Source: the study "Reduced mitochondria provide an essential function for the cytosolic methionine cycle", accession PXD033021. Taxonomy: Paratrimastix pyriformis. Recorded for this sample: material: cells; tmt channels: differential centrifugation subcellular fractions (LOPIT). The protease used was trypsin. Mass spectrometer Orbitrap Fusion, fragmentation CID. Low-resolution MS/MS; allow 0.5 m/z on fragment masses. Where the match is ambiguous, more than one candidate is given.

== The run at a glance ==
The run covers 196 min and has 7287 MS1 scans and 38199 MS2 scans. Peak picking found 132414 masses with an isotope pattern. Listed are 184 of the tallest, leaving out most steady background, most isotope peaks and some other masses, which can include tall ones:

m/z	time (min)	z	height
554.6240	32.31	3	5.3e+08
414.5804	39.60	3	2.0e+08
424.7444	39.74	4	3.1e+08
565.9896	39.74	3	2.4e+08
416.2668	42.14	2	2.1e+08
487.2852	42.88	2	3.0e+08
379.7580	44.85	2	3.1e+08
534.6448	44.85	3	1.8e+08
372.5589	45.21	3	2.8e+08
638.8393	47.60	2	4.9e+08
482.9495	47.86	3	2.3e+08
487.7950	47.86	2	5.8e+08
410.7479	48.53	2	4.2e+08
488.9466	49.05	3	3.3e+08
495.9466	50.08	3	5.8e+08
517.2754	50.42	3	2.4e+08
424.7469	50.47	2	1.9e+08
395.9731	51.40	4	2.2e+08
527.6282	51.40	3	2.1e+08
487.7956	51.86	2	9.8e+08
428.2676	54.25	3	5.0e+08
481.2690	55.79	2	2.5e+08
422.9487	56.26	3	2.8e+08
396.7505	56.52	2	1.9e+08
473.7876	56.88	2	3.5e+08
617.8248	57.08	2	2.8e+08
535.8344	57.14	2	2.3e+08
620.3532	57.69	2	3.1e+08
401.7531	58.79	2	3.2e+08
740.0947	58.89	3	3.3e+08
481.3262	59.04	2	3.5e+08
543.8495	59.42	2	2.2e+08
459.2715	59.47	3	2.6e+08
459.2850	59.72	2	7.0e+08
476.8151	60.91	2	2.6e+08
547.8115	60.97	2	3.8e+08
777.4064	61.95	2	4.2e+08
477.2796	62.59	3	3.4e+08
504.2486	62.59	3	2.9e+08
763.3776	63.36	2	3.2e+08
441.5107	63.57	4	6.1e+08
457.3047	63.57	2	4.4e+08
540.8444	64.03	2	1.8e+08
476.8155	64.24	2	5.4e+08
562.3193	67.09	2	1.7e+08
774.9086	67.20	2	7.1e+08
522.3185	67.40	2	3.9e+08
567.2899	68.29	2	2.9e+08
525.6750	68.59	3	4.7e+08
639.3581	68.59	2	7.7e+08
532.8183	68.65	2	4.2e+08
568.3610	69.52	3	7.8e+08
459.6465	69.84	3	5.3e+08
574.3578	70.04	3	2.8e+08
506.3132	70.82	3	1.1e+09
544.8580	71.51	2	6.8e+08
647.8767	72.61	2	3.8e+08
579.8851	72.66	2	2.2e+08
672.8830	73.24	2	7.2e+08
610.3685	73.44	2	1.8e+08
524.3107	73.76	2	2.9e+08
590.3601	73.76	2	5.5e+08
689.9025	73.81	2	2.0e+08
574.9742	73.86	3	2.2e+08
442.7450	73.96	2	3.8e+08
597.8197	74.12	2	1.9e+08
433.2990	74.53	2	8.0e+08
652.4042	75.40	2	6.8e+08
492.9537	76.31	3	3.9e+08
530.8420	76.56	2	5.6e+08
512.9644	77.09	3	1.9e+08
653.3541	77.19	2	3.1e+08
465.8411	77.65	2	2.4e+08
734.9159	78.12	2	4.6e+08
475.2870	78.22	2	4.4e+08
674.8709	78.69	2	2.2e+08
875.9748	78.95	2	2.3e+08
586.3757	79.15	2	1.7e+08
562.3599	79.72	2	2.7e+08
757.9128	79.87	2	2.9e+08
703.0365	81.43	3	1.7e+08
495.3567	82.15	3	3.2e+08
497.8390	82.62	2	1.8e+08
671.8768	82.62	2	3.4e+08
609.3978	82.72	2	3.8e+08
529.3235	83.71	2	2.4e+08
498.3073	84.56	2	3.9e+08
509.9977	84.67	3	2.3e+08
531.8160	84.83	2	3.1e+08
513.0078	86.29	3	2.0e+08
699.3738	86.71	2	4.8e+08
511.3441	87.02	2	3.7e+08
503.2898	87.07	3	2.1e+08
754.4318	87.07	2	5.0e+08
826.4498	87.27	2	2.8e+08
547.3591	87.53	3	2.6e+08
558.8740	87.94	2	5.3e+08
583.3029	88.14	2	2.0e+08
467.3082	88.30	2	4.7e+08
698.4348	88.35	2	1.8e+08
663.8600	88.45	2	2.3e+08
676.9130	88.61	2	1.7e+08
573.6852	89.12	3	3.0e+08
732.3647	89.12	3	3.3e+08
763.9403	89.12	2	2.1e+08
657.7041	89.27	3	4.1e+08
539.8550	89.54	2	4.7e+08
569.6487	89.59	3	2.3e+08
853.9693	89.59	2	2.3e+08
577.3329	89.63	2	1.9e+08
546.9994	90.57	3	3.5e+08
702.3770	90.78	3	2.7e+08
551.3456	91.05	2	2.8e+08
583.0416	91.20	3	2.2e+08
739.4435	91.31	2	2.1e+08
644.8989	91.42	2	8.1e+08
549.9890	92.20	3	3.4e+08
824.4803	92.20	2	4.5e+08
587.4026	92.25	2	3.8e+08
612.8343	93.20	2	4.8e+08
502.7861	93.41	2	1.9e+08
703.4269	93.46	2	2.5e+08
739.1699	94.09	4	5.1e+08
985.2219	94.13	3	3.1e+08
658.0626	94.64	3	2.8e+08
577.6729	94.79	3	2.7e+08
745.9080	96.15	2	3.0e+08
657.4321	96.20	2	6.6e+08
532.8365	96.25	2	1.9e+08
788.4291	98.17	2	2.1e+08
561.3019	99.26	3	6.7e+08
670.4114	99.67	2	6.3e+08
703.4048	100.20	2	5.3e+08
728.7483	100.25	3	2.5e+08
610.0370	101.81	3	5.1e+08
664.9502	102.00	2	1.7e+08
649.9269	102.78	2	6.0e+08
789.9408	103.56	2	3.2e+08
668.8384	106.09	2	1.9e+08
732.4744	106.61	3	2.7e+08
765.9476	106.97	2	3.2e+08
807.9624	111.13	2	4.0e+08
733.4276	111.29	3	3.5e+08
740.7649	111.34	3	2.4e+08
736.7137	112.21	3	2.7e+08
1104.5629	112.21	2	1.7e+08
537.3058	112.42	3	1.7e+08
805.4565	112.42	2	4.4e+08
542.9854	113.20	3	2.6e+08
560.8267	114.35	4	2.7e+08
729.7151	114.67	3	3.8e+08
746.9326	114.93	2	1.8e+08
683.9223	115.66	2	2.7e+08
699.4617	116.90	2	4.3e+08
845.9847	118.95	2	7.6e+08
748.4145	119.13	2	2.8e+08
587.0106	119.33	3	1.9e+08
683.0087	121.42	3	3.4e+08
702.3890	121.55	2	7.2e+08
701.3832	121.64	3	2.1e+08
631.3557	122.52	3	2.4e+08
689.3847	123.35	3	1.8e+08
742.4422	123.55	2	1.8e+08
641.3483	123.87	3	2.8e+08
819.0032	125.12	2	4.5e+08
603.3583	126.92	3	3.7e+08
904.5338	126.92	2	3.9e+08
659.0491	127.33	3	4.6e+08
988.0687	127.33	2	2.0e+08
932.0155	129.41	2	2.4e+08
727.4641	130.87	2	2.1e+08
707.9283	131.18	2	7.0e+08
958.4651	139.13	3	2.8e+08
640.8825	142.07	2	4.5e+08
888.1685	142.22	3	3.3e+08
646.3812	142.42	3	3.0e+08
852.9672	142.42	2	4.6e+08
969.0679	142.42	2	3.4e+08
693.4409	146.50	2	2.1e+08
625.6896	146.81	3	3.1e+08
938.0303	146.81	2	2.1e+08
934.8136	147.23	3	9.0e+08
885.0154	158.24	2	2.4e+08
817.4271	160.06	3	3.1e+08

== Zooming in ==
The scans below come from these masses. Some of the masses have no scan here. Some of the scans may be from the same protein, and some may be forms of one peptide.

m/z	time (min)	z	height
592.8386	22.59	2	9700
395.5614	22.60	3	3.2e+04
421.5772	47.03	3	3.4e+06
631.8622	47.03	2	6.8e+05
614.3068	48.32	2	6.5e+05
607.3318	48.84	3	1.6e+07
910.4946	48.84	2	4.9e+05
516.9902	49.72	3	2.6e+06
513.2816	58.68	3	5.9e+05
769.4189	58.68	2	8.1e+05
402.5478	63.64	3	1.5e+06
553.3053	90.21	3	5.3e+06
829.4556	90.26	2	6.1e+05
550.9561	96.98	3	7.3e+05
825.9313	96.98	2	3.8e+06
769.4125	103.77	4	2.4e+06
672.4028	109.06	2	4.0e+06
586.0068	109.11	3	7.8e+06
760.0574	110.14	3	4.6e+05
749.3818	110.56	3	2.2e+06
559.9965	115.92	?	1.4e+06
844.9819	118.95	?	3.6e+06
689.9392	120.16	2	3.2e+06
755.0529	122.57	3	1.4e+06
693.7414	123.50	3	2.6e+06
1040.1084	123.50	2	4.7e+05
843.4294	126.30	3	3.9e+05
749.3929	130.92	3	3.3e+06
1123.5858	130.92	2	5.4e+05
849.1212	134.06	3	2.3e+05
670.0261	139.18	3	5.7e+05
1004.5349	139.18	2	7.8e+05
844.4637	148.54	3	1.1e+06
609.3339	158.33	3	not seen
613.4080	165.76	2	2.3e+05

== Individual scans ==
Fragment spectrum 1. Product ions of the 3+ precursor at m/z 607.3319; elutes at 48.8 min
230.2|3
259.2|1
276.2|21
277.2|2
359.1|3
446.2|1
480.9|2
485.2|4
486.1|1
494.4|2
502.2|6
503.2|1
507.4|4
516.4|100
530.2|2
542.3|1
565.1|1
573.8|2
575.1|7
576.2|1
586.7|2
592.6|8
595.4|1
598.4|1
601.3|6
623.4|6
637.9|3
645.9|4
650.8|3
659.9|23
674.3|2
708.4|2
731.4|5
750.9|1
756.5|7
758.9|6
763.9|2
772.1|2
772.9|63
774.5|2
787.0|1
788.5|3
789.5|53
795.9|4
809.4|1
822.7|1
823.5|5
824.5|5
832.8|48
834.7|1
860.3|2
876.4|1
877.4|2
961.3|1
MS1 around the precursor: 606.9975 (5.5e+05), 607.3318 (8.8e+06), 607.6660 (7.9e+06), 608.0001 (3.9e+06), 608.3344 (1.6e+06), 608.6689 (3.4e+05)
What each peak is: 276.2 (y2); 359.1 (b1); 485.2 (y4-NH3); 486.1 (y4-NH3 isotope); 502.2 (y4); 503.2 (y4 isotope); 516.4 (y7++); 575.1 (b3); 576.2 (b3 isotope); 623.4 (y9++); 650.8 (b8-H2O++); 659.9 (b8++); 674.3 (b4); 708.4 (b9++); 731.4 (y11++); 772.9 (b10++); 789.5 (b5); 823.5 (b11++)
Proposed sequence: [TMT6plex]-ESEVDATK[TMT6plex]PETR
Probability: 0.99
Protein: Heterogeneous nuclear ribonucleoprotein L (PAPYR_4141, A0ABQ8UKL2)

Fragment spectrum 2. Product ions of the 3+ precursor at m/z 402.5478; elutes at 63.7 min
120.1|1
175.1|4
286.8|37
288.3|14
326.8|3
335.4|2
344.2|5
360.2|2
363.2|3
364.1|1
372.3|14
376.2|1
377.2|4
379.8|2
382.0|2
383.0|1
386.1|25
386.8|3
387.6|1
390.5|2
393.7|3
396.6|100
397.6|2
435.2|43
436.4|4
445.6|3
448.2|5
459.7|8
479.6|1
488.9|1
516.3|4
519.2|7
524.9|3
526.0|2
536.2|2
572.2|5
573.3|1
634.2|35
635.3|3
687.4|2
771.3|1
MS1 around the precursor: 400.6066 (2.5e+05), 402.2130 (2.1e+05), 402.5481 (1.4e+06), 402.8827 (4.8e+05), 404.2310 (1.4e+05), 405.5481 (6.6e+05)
What each peak is: 175.1 (y1); 286.8 (y4++); 288.3 (y2); 344.2 (y5++); 377.2 (b5-H2O++); 386.1 (b5++); 396.6 (parent-H2O+++); 435.2 (y3); 436.4 (y3 isotope); 448.2 (b2); 459.7 (b6++); 516.3 (b7++); 519.2 (b3); 572.2 (y4); 573.3 (y4 isotope); 634.2 (b4); 635.3 (b4 isotope); 687.4 (y5)
Proposed sequence: [TMT6plex]-SMADHFLR
Probability: 0.99
Protein: Heterogeneous nuclear ribonucleoprotein L (PAPYR_4141, A0ABQ8UKL2)

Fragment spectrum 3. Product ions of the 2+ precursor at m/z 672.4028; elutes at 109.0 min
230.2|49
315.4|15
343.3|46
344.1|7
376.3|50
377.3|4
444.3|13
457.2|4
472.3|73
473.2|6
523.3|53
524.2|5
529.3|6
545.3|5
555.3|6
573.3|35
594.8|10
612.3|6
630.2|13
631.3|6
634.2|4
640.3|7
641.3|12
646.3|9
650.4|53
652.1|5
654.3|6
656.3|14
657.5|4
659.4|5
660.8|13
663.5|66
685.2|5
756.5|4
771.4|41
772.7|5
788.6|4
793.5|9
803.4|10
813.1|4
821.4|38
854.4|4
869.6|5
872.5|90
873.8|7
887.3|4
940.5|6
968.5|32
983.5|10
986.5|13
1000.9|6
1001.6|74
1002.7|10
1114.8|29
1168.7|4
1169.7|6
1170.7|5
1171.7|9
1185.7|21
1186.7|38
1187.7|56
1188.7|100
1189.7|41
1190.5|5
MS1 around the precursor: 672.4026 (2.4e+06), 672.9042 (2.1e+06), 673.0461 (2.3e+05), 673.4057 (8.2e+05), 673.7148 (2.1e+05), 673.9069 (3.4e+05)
What each peak is: 315.4 (a1); 343.3 (b1); 376.3 (y1); 377.3 (y1 isotope); 444.3 (a2); 472.3 (b2); 473.2 (b2 isotope); 523.3 (y2); 524.2 (y2 isotope); 545.3 (a3); 555.3 (b3-H2O); 573.3 (b3); 656.3 (b4-H2O); 657.5 (b4-H2O isotope); 663.5 (parent-H2O++); 771.4 (y4); 793.5 (a5); 803.4 (b5-H2O); 821.4 (b5); 854.4 (y5-H2O); 872.5 (y5); 940.5 (a6); 968.5 (b6); 983.5 (y6-H2O); 1001.6 (y6); 1002.7 (y6 isotope)
Proposed sequence: [TMT6plex]-LETTFFK[TMT6plex]
Probability: 0.75
Protein: COP9 signalosome complex subunit 5 (PAPYR_10535, A0ABQ8U5U2), if the peptide is right

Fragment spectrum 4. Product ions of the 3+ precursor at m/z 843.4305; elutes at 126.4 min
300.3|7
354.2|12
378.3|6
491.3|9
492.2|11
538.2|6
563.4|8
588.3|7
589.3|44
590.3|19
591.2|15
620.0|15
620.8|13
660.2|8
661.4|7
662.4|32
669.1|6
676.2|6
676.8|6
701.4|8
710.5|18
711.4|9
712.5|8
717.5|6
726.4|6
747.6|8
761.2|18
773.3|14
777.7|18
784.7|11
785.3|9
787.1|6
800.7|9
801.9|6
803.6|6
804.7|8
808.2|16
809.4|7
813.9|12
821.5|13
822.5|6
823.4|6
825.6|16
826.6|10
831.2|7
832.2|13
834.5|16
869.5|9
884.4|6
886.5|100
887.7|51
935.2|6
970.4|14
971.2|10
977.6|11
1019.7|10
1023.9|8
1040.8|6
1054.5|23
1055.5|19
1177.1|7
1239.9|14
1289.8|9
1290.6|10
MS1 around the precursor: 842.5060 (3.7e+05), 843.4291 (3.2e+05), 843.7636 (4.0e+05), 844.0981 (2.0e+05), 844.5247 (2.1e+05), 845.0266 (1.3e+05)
What each peak is: 492.2 (y5); 589.3 (y6 or b3); 660.2 (y7 or b4); 773.3 (b5); 886.5 (b6); 887.7 (b6 isotope); 935.2 (b15++); 970.4 (b16++)
Proposed sequence: [TMT6plex]-ETEALLPQQPSPYQGAPSDLSA
Probability: 0.90
Protein: Integral membrane protein (PAPYR_4667, A0ABQ8ULN5)

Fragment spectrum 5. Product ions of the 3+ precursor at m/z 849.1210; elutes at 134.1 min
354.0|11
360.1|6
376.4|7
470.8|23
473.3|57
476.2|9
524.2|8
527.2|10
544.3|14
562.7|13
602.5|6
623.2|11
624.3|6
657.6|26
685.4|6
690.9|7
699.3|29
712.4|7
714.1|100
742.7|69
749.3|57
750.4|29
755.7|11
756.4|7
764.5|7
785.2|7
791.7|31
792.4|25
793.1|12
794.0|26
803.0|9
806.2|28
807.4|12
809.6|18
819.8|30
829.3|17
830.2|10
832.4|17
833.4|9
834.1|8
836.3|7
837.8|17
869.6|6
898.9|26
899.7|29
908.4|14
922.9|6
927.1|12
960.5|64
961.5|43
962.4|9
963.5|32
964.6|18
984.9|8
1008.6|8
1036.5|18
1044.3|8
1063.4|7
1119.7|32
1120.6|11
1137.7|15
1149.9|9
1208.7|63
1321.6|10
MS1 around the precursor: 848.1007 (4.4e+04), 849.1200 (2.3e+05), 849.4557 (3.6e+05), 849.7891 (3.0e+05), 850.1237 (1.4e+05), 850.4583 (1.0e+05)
What each peak is: 360.1 (y3); 602.5 (b3); 657.6 (b10++); 699.3 (b5-NH3); 714.1 (b11++); 742.7 (b12++); 749.3 (y6); 750.4 (y6 isotope); 791.7 (b13++); 829.3 (b6); 830.2 (b6 isotope); 832.4 (y7-H2O); 898.9 (b15++); 960.5 (b7); 961.5 (b7 isotope); 963.5 (y8); 964.6 (y8 isotope); 1036.5 (y19++); 1119.7 (y10); 1120.6 (y10 isotope)
Proposed sequence: [TMT6plex]-LMQGGLMPQQIGVITPYEGQR
Probability: 0.90
Protein: Regulator of nonsense transcripts 1 (PAPYR_9190, A0ABQ8UEK4)

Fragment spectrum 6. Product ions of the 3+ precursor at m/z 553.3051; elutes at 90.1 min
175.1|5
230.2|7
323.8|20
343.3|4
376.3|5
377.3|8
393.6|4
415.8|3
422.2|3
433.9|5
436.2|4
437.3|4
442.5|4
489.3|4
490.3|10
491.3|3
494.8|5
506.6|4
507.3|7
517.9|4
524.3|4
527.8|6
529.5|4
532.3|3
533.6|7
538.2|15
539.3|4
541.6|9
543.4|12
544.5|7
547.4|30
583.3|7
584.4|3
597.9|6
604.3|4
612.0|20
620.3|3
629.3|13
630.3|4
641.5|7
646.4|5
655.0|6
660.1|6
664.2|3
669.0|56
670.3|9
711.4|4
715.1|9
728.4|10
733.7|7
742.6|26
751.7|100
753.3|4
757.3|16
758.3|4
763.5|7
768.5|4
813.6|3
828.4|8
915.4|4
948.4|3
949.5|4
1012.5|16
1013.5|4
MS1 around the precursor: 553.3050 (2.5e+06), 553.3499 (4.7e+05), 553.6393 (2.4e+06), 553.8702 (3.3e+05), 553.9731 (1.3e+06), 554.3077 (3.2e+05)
What each peak is: 175.1 (y1); 323.8 (b3++); 377.3 (b1); 436.2 (y3); 490.3 (b2); 491.3 (b2 isotope); 494.8 (b7++); 538.2 (b8++); 547.4 (parent-H2O+++); 583.3 (y4); 584.4 (y4 isotope); 612.0 (b9++); 629.3 (b3-NH3); 630.3 (b3-NH3 isotope); 641.5 (y11++); 646.4 (b3); 669.0 (b10++); 670.3 (y5); 742.6 (b11++); 757.3 (y6); 758.3 (y6 isotope); 828.4 (y7); 915.4 (y8); 1012.5 (y9); 1013.5 (y9 isotope)
Proposed sequence: [TMT6plex]-FLRPSASSFNFR
Probability: 0.99
Protein: Heterogeneous nuclear ribonucleoprotein L (PAPYR_4141, A0ABQ8UKL2)

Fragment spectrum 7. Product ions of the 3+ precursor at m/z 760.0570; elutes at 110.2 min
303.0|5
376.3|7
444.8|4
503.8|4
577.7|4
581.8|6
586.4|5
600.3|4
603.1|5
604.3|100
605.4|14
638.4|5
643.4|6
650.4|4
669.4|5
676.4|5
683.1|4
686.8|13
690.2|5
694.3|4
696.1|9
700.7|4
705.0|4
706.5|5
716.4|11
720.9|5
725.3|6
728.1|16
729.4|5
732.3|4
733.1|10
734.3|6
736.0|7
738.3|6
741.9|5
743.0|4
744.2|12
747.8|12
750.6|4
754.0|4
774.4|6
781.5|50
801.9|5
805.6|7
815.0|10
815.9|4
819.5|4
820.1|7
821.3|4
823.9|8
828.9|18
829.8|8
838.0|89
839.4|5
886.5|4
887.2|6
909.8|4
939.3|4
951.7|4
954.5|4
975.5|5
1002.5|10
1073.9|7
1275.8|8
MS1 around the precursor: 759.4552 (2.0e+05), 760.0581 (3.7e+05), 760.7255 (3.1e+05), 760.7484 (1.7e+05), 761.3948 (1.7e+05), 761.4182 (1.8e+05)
What each peak is: 376.3 (y1); 604.3 (y3); 605.4 (y3 isotope); 686.8 (b10-H2O++); 696.1 (b10++); 744.2 (b11-H2O++); 774.4 (y5); 781.5 (b12++); 828.9 (b13-H2O++); 838.0 (b13++); 839.4 (b5); 886.5 (b14++); 1002.5 (b6)
Proposed sequence: [TMT6plex]-M[Oxidation]M[Oxidation]LDSYSTSLNGIPMK[TMT6plex]
Probability: 0.99
Protein: Integral membrane protein (PAPYR_4667, A0ABQ8ULN5)

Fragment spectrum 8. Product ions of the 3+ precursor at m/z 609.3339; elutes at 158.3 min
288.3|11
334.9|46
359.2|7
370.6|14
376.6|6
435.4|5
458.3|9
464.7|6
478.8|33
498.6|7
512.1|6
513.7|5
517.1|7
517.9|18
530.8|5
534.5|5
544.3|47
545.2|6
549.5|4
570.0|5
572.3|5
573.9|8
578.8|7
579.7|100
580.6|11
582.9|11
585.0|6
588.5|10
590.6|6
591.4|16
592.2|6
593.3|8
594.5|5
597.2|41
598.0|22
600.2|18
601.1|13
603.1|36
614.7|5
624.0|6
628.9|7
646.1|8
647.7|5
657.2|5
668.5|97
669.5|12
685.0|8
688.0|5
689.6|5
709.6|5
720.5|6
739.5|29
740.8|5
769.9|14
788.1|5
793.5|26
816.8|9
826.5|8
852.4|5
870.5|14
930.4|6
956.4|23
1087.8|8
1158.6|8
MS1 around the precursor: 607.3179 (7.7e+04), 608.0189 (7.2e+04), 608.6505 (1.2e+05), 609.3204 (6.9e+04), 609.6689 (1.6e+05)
What each peak is: 288.3 (y2); 334.9 (y6++); 359.2 (y3); 370.6 (y7++); 458.3 (y4); 478.8 (b5++); 544.3 (b6++); 579.7 (b7++); 603.1 (parent-H2O+++); 668.5 (y6); 669.5 (y6 isotope); 685.0 (b9++); 739.5 (y7); 769.9 (b11++); 793.5 (b4); 826.5 (b12++); 870.5 (y8); 956.4 (b5); 1158.6 (b7)
Proposed sequence: [TMT6plex]-WTEFYMAPLVALR
Probability: 0.99
Protein: Uncharacterized protein (PAPYR_10696, A0ABQ8U958)

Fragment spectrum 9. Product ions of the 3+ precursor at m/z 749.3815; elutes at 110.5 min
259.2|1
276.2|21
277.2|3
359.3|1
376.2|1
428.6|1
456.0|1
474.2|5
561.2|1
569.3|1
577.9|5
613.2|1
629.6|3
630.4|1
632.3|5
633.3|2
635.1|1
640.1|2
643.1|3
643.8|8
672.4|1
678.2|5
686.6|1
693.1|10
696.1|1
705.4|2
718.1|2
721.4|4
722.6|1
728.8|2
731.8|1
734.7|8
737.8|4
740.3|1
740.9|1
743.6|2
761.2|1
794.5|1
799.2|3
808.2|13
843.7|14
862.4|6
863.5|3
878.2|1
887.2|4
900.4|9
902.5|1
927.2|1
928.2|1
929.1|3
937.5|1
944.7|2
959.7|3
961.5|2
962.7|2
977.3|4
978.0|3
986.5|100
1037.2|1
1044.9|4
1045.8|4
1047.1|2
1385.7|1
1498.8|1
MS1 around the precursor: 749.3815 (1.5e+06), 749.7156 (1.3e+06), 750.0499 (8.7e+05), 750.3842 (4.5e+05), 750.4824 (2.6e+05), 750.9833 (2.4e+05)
What each peak is: 276.2 (y2); 474.2 (b2); 577.9 (b8++); 632.3 (y6); 633.3 (y6 isotope); 643.8 (b9++); 693.1 (b10++); 808.2 (b12++); 843.7 (b13++); 862.4 (y8); 863.5 (y8 isotope); 887.2 (y16++); 900.4 (b14++); 944.7 (y17++); 961.5 (y9); 986.5 (b16++)
Proposed sequence: [TMT6plex]-EDRPEALNMVTEALGDTR
Probability: 0.99
Protein: Uncharacterized protein (PAPYR_10696, A0ABQ8U958)

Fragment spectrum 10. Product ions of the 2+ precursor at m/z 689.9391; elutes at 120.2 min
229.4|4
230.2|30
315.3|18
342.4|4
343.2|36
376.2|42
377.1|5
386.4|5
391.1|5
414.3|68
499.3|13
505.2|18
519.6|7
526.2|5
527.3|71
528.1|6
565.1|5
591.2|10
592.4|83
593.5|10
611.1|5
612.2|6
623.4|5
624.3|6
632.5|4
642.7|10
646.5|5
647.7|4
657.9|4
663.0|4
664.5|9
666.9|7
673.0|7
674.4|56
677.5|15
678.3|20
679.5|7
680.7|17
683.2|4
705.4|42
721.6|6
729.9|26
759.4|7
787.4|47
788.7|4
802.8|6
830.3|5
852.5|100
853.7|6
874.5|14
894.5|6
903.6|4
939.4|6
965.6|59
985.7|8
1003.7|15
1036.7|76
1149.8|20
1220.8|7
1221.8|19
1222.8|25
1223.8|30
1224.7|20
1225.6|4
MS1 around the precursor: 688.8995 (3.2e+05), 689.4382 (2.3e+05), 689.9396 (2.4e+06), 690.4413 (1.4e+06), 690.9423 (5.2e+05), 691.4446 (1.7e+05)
What each peak is: 315.3 (a1); 343.2 (b1); 376.2 (y1); 377.1 (y1 isotope); 386.4 (a2); 414.3 (b2); 499.3 (a3); 505.2 (y2); 527.3 (b3); 528.1 (b3 isotope); 592.4 (y3); 593.5 (y3 isotope); 674.4 (b4); 680.7 (parent-H2O++); 705.4 (y4); 787.4 (b5); 852.5 (y5); 874.5 (b6); 965.6 (y6); 985.7 (b7-H2O); 1003.7 (b7); 1036.7 (y7)
Proposed sequence: [TMT6plex]-LAIFISEK[TMT6plex]
Probability: 0.99
Protein: Uncharacterized protein (PAPYR_10642, A0ABQ8UB87)

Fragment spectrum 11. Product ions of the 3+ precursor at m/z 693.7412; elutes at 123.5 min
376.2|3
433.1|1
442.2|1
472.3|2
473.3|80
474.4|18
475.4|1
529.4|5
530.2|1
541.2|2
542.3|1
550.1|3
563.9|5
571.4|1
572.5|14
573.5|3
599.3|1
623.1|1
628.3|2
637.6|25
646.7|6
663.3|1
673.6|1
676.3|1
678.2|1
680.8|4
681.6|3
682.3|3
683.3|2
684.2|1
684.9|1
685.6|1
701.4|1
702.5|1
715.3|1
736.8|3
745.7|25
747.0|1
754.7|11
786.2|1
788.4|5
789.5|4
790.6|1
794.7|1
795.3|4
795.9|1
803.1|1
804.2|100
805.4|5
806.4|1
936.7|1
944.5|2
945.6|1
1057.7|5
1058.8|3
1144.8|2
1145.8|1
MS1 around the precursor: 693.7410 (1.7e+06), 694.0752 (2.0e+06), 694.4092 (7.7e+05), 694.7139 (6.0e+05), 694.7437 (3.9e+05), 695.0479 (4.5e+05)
What each peak is: 376.2 (y1); 473.3 (y2); 474.4 (y2 isotope); 529.4 (b9++); 563.9 (b10-H2O++); 572.5 (y3); 573.5 (y3 isotope); 637.6 (b11-H2O++); 680.8 (b12-H2O++); 745.7 (b13-H2O++); 754.7 (b13++); 788.4 (y5); 804.2 (b14++); 944.5 (b8); 945.6 (b8 isotope); 1057.7 (b9); 1058.8 (b9 isotope)
Proposed sequence: [TMT6plex]-IVVSSTGALSFSEVPK[TMT6plex]
Probability: 0.99
Protein: Dihydrolipoyl dehydrogenase (B0F477)

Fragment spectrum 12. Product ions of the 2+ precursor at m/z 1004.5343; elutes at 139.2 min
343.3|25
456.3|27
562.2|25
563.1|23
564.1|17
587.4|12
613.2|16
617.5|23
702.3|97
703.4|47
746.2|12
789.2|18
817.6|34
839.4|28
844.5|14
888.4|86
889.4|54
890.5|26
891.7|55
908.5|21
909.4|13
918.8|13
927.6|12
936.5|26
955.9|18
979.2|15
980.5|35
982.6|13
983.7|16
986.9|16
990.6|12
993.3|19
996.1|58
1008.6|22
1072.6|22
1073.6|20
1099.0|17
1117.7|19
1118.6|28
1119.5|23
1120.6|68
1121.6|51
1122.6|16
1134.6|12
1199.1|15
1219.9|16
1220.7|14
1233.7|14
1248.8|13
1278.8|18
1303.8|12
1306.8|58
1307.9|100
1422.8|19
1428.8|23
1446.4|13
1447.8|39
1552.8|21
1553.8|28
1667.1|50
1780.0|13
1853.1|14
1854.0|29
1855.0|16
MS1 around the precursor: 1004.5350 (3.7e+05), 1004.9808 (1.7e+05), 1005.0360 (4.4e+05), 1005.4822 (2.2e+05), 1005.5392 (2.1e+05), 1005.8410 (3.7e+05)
What each peak is: 343.3 (b1); 456.3 (b2); 587.4 (b3); 702.3 (b4); 703.4 (b4 isotope); 888.4 (y8); 889.4 (y8 isotope); 908.5 (a6); 936.5 (b6); 1072.6 (y10); 1120.6 (b8); 1121.6 (b8 isotope); 1306.8 (y12); 1552.8 (y14)
Proposed sequence: [TMT6plex]-IIMDSFALPVEGTETR
Probability: 0.99
Protein: COP9 signalosome complex subunit 5 (PAPYR_10535, A0ABQ8U5U2)

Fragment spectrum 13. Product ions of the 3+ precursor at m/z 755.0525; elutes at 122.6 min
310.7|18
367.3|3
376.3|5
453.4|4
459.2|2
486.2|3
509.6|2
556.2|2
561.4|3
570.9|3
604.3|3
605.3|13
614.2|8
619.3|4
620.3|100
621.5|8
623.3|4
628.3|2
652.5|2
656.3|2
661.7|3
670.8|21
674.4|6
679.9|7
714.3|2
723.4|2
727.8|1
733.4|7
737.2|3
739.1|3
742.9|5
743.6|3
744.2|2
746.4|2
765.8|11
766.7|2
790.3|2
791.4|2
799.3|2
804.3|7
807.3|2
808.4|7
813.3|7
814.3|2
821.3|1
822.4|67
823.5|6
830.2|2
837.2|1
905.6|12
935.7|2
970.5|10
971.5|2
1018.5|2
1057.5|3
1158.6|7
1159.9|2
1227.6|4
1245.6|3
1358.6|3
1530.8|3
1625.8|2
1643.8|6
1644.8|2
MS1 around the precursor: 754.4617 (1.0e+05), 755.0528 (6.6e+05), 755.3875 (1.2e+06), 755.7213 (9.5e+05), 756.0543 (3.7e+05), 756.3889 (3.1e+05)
What each peak is: 310.7 (y3++); 367.3 (y4++); 376.3 (y1); 453.4 (y6++); 570.9 (b8-H2O++); 605.3 (b3); 614.2 (b9-H2O++); 620.3 (y3); 621.5 (y3 isotope); 623.3 (b9++); 670.8 (b10-H2O++); 679.9 (b10++); 733.4 (y4); 765.8 (b12++); 807.3 (b5); 822.4 (b13++); 830.2 (y13++); 905.6 (y6); 970.5 (b6); 971.5 (b6 isotope); 1057.5 (b7); 1158.6 (b8); 1227.6 (b9-H2O); 1245.6 (b9); 1358.6 (b10); 1530.8 (b12); 1625.8 (b13-H2O); 1643.8 (b13); 1644.8 (b13 isotope)
Proposed sequence: [TMT6plex]-MMLDSYSTSLN[Deamidated]GIPM[Oxidation]K[TMT6plex]
Probability: 0.95
Protein: Integral membrane protein (PAPYR_4667, A0ABQ8ULN5)

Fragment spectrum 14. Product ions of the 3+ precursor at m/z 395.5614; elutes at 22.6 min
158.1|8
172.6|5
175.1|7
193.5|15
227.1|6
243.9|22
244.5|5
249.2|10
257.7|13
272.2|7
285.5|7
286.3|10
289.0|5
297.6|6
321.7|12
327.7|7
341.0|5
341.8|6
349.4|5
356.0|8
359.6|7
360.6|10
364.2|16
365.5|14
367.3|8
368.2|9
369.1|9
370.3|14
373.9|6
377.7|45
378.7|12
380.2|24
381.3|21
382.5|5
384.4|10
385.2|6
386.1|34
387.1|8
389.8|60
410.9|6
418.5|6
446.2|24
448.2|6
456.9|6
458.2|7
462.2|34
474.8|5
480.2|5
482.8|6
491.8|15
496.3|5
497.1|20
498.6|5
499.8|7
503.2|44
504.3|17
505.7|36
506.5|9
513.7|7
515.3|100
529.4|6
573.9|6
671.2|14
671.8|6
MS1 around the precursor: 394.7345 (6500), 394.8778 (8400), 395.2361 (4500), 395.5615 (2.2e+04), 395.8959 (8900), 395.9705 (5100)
What each peak is: 193.5 (b1++); 257.7 (b2++); 341.8 (b4++); 370.3 (b5++); 386.1 (b1); 387.1 (b1 isotope); 389.8 (parent-H2O+++); 446.2 (y4); 462.2 (b7++); 503.2 (y5); 504.3 (y5 isotope); 505.7 (b8++); 671.2 (y7)
Proposed sequence: [TMT6plex]-RQPAGPSSR
Probability: 0.95
Protein: Heterogeneous nuclear ribonucleoprotein L (PAPYR_4141, A0ABQ8UKL2)

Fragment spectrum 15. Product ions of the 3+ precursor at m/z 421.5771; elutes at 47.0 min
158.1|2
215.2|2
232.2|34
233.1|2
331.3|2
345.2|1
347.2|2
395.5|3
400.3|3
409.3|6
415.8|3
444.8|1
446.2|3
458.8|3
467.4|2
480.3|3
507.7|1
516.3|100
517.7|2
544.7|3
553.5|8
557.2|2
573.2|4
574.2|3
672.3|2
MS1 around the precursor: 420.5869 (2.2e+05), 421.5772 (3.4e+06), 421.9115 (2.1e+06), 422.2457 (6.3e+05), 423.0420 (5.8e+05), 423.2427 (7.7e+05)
What each peak is: 232.2 (y2); 347.2 (y3); 400.3 (b5-H2O++); 409.3 (b5++); 415.8 (parent-H2O+++); 446.2 (y4); 458.8 (b6++); 516.3 (b7++)
Proposed sequence: [TMT6plex]-RGFVQVDGR
Probability: 0.99
Protein: Dihydrolipoyl dehydrogenase (B0F477)

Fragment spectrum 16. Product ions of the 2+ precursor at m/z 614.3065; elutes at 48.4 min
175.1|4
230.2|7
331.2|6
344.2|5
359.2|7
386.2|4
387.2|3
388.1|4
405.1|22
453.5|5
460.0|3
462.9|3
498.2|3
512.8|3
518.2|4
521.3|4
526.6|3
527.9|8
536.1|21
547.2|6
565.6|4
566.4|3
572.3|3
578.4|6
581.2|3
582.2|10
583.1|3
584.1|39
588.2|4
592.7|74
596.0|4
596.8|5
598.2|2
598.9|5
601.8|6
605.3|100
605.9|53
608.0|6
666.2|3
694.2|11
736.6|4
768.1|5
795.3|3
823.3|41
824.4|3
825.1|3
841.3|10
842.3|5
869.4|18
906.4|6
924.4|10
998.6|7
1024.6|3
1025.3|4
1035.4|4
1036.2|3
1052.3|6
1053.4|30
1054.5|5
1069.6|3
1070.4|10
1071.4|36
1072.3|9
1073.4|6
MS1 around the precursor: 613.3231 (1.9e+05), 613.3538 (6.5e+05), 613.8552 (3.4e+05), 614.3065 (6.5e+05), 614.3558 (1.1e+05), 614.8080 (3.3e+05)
What each peak is: 175.1 (y1); 331.2 (a1); 359.2 (b1); 388.1 (y3-NH3); 405.1 (y3); 547.2 (b3); 605.3 (parent-H2O++); 694.2 (b4); 795.3 (a5); 823.3 (b5); 824.4 (b5 isotope); 869.4 (y7); 906.4 (b6-H2O); 924.4 (b6); 1035.4 (b7-H2O); 1036.2 (b7-H2O isotope); 1053.4 (b7); 1054.5 (b7 isotope)
Proposed sequence: [TMT6plex]-ETSFETER
Probability: 0.85
Protein: Uncharacterized protein (PAPYR_4950, A0ABQ8UIV0)

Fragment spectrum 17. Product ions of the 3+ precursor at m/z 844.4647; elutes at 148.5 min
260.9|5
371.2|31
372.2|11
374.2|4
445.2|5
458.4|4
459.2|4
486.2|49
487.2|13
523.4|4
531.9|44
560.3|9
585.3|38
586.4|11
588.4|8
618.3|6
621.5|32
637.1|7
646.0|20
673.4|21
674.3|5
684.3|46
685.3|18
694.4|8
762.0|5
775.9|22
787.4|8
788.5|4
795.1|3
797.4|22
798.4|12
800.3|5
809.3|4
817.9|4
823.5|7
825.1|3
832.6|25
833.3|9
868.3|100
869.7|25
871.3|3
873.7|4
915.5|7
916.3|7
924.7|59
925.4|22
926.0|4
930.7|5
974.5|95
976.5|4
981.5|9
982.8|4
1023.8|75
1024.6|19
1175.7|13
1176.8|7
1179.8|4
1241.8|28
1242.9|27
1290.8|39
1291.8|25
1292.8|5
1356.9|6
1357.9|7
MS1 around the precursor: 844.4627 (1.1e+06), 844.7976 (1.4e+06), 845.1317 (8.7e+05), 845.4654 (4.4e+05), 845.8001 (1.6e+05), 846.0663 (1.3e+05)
What each peak is: 371.2 (y3); 372.2 (y3 isotope); 459.2 (b2); 486.2 (y4); 487.2 (y4 isotope); 531.9 (b7++); 560.3 (b3); 585.3 (y5); 586.4 (y5 isotope); 621.5 (y11++); 646.0 (b9++); 673.4 (b4); 674.3 (b4 isotope); 684.3 (y6); 685.3 (y6 isotope); 694.4 (b10++); 775.9 (b11++); 787.4 (b5); 788.5 (b5 isotope); 797.4 (y7); 798.4 (y7 isotope); 823.5 (b12-H2O++); 832.6 (b12++); 868.3 (y8 or b13++); 915.5 (b6); 924.7 (b14++); 974.5 (b15++); 981.5 (y9); 1023.8 (b16++); 1175.7 (b8); 1176.8 (b8 isotope); 1241.8 (y11); 1242.9 (y11 isotope); 1290.8 (b9); 1291.8 (b9 isotope); 1356.9 (y12)
Proposed sequence: [TMT6plex]-TQTLNQM[Oxidation]LDPYLAIVVDPVR
Probability: 0.99
Protein: COP9 signalosome complex subunit 5 (PAPYR_10535, A0ABQ8U5U2)

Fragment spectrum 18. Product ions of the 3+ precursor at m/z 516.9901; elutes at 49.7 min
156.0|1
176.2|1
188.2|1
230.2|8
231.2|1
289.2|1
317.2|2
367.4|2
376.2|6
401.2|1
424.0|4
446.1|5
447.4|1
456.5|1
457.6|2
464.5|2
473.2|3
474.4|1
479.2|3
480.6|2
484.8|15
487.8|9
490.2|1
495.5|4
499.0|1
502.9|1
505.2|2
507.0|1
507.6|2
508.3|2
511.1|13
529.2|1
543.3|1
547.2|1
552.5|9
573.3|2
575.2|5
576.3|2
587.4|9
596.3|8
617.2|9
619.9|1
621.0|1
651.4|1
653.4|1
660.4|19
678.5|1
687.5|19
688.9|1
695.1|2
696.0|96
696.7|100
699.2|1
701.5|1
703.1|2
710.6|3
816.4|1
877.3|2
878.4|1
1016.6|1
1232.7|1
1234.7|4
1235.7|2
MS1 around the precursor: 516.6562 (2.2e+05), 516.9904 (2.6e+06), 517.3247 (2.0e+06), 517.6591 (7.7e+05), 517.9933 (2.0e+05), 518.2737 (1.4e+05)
What each peak is: 376.2 (y1); 424.0 (y3++); 446.1 (b2); 487.8 (y4++); 511.1 (parent-H2O+++); 552.5 (y5++); 575.2 (b3); 576.3 (b3 isotope); 587.4 (b6++); 617.2 (y6++)
Proposed sequence: [TMT6plex]-SEEQLK[TMT6plex]K[TMT6plex]
Probability: 0.99
Protein: Dihydrolipoyl dehydrogenase (B0F477)

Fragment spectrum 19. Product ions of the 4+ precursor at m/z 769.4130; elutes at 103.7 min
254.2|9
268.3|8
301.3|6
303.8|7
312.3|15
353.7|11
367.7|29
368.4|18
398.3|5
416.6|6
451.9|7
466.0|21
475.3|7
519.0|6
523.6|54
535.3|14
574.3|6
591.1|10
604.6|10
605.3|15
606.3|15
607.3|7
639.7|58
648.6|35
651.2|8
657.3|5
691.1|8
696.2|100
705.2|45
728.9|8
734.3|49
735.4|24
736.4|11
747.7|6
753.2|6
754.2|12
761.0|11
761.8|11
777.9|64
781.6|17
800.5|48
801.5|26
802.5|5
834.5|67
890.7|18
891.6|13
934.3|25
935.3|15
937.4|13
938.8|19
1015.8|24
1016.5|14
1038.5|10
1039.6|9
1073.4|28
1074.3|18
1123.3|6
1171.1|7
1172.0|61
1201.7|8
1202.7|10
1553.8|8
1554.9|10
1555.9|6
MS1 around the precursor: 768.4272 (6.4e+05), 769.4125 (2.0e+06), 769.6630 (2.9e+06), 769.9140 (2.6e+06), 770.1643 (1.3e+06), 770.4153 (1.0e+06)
What each peak is: 268.3 (b3++); 301.3 (b1); 303.8 (b4++); 367.7 (b5++); 398.3 (b2); 416.6 (b6++); 466.0 (b7++); 475.3 (y5); 519.0 (y15+++); 523.6 (b8++); 535.3 (b3); 574.3 (y6); 604.6 (b9++); 606.3 (b4); 607.3 (b4 isotope); 648.6 (b10++); 651.2 (y12++); 705.2 (b11++); 728.9 (y14++); 734.3 (b5); 735.4 (b5 isotope); 761.8 (b12++); 777.9 (y15++); 800.5 (y8); 801.5 (y8 isotope); 890.7 (y17++); 934.3 (y18++); 937.4 (y9); 1015.8 (y19++); 1038.5 (y10); 1073.4 (y20++); 1171.1 (y22++); 1201.7 (y11); 1553.8 (y15)
Proposed sequence: [TMT6plex]-APHAQPVDYSIIPGVVYTHPEVGSVGR
Probability: 0.99
Protein: Dihydrolipoyl dehydrogenase (B0F477)

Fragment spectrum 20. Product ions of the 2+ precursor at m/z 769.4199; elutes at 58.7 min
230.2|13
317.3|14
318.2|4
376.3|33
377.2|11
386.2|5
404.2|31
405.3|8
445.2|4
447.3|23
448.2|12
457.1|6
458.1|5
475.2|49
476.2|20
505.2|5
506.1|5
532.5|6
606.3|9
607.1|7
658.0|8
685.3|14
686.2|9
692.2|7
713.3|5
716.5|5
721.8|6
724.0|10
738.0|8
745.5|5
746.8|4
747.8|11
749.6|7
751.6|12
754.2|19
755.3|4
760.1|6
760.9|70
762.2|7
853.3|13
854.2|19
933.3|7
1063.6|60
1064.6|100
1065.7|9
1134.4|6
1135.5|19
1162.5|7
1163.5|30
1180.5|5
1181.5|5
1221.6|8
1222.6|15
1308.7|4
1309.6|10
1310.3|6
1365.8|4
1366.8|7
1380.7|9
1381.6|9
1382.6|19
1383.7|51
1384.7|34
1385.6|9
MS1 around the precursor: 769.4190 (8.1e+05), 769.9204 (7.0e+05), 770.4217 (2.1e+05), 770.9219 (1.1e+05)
What each peak is: 317.3 (b1); 376.3 (y1); 377.2 (y1 isotope); 386.2 (b2-H2O); 404.2 (b2); 405.3 (b2 isotope); 447.3 (a3); 475.2 (b3); 476.2 (b3 isotope); 505.2 (y2); 532.5 (y7++); 606.3 (y3); 685.3 (b5); 853.3 (y5); 1063.6 (y7); 1162.5 (b9); 1221.6 (y9)
Proposed sequence: [TMT6plex]-SSAPLSC[Carbamidomethyl]TEK[TMT6plex]
Probability: 0.99
Protein: Heterogeneous nuclear ribonucleoprotein L (PAPYR_4141, A0ABQ8UKL2)

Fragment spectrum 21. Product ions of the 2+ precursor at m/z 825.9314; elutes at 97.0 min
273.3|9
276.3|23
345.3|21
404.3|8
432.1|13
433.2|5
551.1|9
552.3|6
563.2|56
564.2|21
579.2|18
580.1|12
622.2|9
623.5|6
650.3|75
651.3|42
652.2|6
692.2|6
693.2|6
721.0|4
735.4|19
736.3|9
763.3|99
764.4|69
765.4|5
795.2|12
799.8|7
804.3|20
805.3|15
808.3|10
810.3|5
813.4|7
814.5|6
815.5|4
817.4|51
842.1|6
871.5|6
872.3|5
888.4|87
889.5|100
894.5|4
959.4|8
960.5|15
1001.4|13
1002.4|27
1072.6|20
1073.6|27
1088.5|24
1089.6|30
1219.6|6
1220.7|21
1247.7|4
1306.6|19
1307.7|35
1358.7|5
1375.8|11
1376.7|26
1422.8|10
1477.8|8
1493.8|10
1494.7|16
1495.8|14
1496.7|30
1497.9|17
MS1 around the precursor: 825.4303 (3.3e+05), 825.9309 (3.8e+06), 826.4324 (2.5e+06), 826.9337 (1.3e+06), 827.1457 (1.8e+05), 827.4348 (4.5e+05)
Compared with scan 12, the neutral mass is about 357.21 Da lighter. Recurring here: that scan's y8, y10 and y12. Shifted by that mass: that scan's b4 to 345.3 (b1 here), b6 to 579.2 (b3 here), b8 to 763.3 (b5 here).
What each peak is: 276.3 (y2); 345.3 (b1); 404.3 (a2); 432.1 (b2); 433.2 (b2 isotope); 551.1 (a3); 563.2 (y5); 564.2 (y5 isotope); 579.2 (b3); 650.3 (b4); 651.3 (b4 isotope); 692.2 (y6); 735.4 (a5); 763.3 (b5); 871.5 (y8-NH3); 888.4 (y8); 959.4 (b7); 1001.4 (y9); 1072.6 (y10); 1088.5 (b8); 1219.6 (y11); 1306.6 (y12)
Proposed sequence: [TMT6plex]-DSFALPVEGTETR
Probability: 0.99
Protein: COP9 signalosome complex subunit 5 (PAPYR_10535, A0ABQ8U5U2)

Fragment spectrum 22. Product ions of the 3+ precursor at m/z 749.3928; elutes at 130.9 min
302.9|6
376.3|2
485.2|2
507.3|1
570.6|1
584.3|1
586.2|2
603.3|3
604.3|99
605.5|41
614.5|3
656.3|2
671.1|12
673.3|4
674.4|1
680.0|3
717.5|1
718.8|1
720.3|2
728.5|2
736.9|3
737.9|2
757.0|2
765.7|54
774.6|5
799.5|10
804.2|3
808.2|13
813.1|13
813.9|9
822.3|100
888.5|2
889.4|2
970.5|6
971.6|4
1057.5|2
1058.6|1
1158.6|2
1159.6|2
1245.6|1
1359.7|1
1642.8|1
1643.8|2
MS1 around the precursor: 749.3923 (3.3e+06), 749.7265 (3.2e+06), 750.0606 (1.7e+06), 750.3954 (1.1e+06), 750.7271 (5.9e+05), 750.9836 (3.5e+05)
Against scan 7, this peptide measures about 31.99 Da lighter. Shared peaks include that scan's y1, y3 and y5. Shifted by that mass, divided by the ion's charge: scan 7's b6 to 970.5, b10++ to 680.0, b12++ to 765.7, b13++ to 822.3.
What each peak is: 302.9 (y3++); 376.3 (y1); 507.3 (y2); 604.3 (y3); 605.5 (y3 isotope); 614.5 (b9-H2O++); 671.1 (b10-H2O++); 680.0 (b10++); 717.5 (y4); 736.9 (b11++); 765.7 (b12++); 774.6 (y5); 813.1 (b13-H2O++ or y13-NH3++); 822.3 (b13++); 888.5 (y6); 970.5 (b6); 971.6 (b6 isotope); 1057.5 (b7); 1058.6 (b7 isotope); 1158.6 (b8); 1159.6 (b8 isotope); 1245.6 (b9); 1642.8 (b13)
Proposed sequence: [TMT6plex]-MMLDSYSTSLNGIPMK[TMT6plex]
Probability: 0.99
Protein: Integral membrane protein (PAPYR_4667, A0ABQ8ULN5)

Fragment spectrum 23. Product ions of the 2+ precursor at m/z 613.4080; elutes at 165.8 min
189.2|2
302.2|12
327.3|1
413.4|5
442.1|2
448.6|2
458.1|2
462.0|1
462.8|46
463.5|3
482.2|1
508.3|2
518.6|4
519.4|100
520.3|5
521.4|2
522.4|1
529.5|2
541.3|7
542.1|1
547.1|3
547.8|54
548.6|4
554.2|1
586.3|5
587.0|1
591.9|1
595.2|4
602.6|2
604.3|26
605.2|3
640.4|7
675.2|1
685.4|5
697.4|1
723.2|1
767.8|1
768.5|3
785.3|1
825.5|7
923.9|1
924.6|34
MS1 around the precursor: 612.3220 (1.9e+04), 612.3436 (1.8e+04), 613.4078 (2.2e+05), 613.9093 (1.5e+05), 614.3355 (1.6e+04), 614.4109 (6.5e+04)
What each peak is: 302.2 (y3); 458.1 (y5); 541.3 (b3); 586.3 (y7); 604.3 (parent-H2O++); 640.4 (b4); 685.4 (y8); 768.5 (b6); 825.5 (b7); 924.6 (b8)
Proposed sequence: [TMT6plex]-LVVVGAGVIGL
Probability: 0.99
Protein: Dihydrolipoyl dehydrogenase (B0F477)

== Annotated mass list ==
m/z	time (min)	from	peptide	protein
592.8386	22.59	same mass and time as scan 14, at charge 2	[TMT6plex]-RQPAGPSSR	Heterogeneous nuclear ribonucleoprotein L (A0ABQ8UKL2)
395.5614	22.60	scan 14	[TMT6plex]-RQPAGPSSR	Heterogeneous nuclear ribonucleoprotein L (A0ABQ8UKL2)
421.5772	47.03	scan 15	[TMT6plex]-RGFVQVDGR	Dihydrolipoyl dehydrogenase (B0F477)
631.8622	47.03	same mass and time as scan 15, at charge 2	[TMT6plex]-RGFVQVDGR	Dihydrolipoyl dehydrogenase (B0F477)
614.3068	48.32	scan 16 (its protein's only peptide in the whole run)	[TMT6plex]-ETSFETER	Uncharacterized protein (A0ABQ8UIV0) (rests on one peptide)
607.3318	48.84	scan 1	[TMT6plex]-ESEVDATK[TMT6plex]PETR	Heterogeneous nuclear ribonucleoprotein L (A0ABQ8UKL2)
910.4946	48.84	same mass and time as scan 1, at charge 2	[TMT6plex]-ESEVDATK[TMT6plex]PETR	Heterogeneous nuclear ribonucleoprotein L (A0ABQ8UKL2)
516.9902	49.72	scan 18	[TMT6plex]-SEEQLK[TMT6plex]K[TMT6plex]	Dihydrolipoyl dehydrogenase (B0F477)
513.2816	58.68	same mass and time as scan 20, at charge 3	[TMT6plex]-SSAPLSC[Carbamidomethyl]TEK[TMT6plex]	Heterogeneous nuclear ribonucleoprotein L (A0ABQ8UKL2)
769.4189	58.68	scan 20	[TMT6plex]-SSAPLSC[Carbamidomethyl]TEK[TMT6plex]	Heterogeneous nuclear ribonucleoprotein L (A0ABQ8UKL2)
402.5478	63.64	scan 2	[TMT6plex]-SMADHFLR	Heterogeneous nuclear ribonucleoprotein L (A0ABQ8UKL2)
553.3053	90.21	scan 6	[TMT6plex]-FLRPSASSFNFR	Heterogeneous nuclear ribonucleoprotein L (A0ABQ8UKL2)
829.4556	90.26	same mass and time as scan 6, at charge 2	[TMT6plex]-FLRPSASSFNFR	Heterogeneous nuclear ribonucleoprotein L (A0ABQ8UKL2)
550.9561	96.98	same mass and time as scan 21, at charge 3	[TMT6plex]-DSFALPVEGTETR	COP9 signalosome complex subunit 5 (A0ABQ8U5U2)
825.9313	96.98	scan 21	[TMT6plex]-DSFALPVEGTETR	COP9 signalosome complex subunit 5 (A0ABQ8U5U2)
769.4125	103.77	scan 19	[TMT6plex]-APHAQPVDYSIIPGVVYTHPEVGSVGR	Dihydrolipoyl dehydrogenase (B0F477)
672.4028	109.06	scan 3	[TMT6plex]-LETTFFK[TMT6plex] (uncertain)	COP9 signalosome complex subunit 5 (A0ABQ8U5U2), if the peptide is right
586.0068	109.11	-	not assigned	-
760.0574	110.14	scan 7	[TMT6plex]-M[Oxidation]M[Oxidation]LDSYSTSLNGIPMK[TMT6plex]	Integral membrane protein (A0ABQ8ULN5)
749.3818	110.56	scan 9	[TMT6plex]-EDRPEALNMVTEALGDTR	Uncharacterized protein (A0ABQ8U958)
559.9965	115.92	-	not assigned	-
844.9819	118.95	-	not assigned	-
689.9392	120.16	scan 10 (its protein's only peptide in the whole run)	[TMT6plex]-LAIFISEK[TMT6plex]	Uncharacterized protein (A0ABQ8UB87) (rests on one peptide)
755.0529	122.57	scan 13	[TMT6plex]-MMLDSYSTSLN[Deamidated]GIPM[Oxidation]K[TMT6plex]	Integral membrane protein (A0ABQ8ULN5)
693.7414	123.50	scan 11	[TMT6plex]-IVVSSTGALSFSEVPK[TMT6plex]	Dihydrolipoyl dehydrogenase (B0F477)
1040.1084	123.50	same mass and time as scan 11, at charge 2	[TMT6plex]-IVVSSTGALSFSEVPK[TMT6plex]	Dihydrolipoyl dehydrogenase (B0F477)
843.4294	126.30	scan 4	[TMT6plex]-ETEALLPQQPSPYQGAPSDLSA	Integral membrane protein (A0ABQ8ULN5)
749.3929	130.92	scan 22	[TMT6plex]-MMLDSYSTSLNGIPMK[TMT6plex]	Integral membrane protein (A0ABQ8ULN5)
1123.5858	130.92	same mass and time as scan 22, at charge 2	[TMT6plex]-MMLDSYSTSLNGIPMK[TMT6plex]	Integral membrane protein (A0ABQ8ULN5)
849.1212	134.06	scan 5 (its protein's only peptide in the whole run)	[TMT6plex]-LMQGGLMPQQIGVITPYEGQR	Regulator of nonsense transcripts 1 (A0ABQ8UEK4) (rests on one peptide)
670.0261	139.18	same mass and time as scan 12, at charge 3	[TMT6plex]-IIMDSFALPVEGTETR	COP9 signalosome complex subunit 5 (A0ABQ8U5U2)
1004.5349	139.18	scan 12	[TMT6plex]-IIMDSFALPVEGTETR	COP9 signalosome complex subunit 5 (A0ABQ8U5U2)
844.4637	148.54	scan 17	[TMT6plex]-TQTLNQM[Oxidation]LDPYLAIVVDPVR	COP9 signalosome complex subunit 5 (A0ABQ8U5U2)
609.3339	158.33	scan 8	[TMT6plex]-WTEFYMAPLVALR	Uncharacterized protein (A0ABQ8U958)
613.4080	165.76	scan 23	[TMT6plex]-LVVVGAGVIGL	Dihydrolipoyl dehydrogenase (B0F477)

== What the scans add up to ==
- Scans 1, 2, 6, 14 and 20: 5 peptides of Heterogeneous nuclear ribonucleoprotein L (PAPYR_4141, A0ABQ8UKL2). These scans cover residues 100-111, 234-242, 416-427 and 437-454 of its 530 residues.
- Scans 4, 7, 13 and 22: 2 peptides of Integral membrane protein (PAPYR_4667, A0ABQ8ULN5). These scans cover residues 6-21 and 370-391 of its 391 residues.
- Scans 8 and 9: 2 peptides of Uncharacterized protein (PAPYR_10696, A0ABQ8U958). These scans cover residues 216-246 of its 269 residues.
- Scans 11, 15, 18, 19 and 23: 5 peptides of Dihydrolipoyl dehydrogenase (B0F477). These scans cover residues 159-174, 176-186, 296-304 and 342-375 of its 472 residues.
- Scans 12, 17 and 21: 3 peptides of COP9 signalosome complex subunit 5 (PAPYR_10535, A0ABQ8U5U2). These scans cover residues 76-91 and 139-158 of its 306 residues. Scan 3 may belong here too.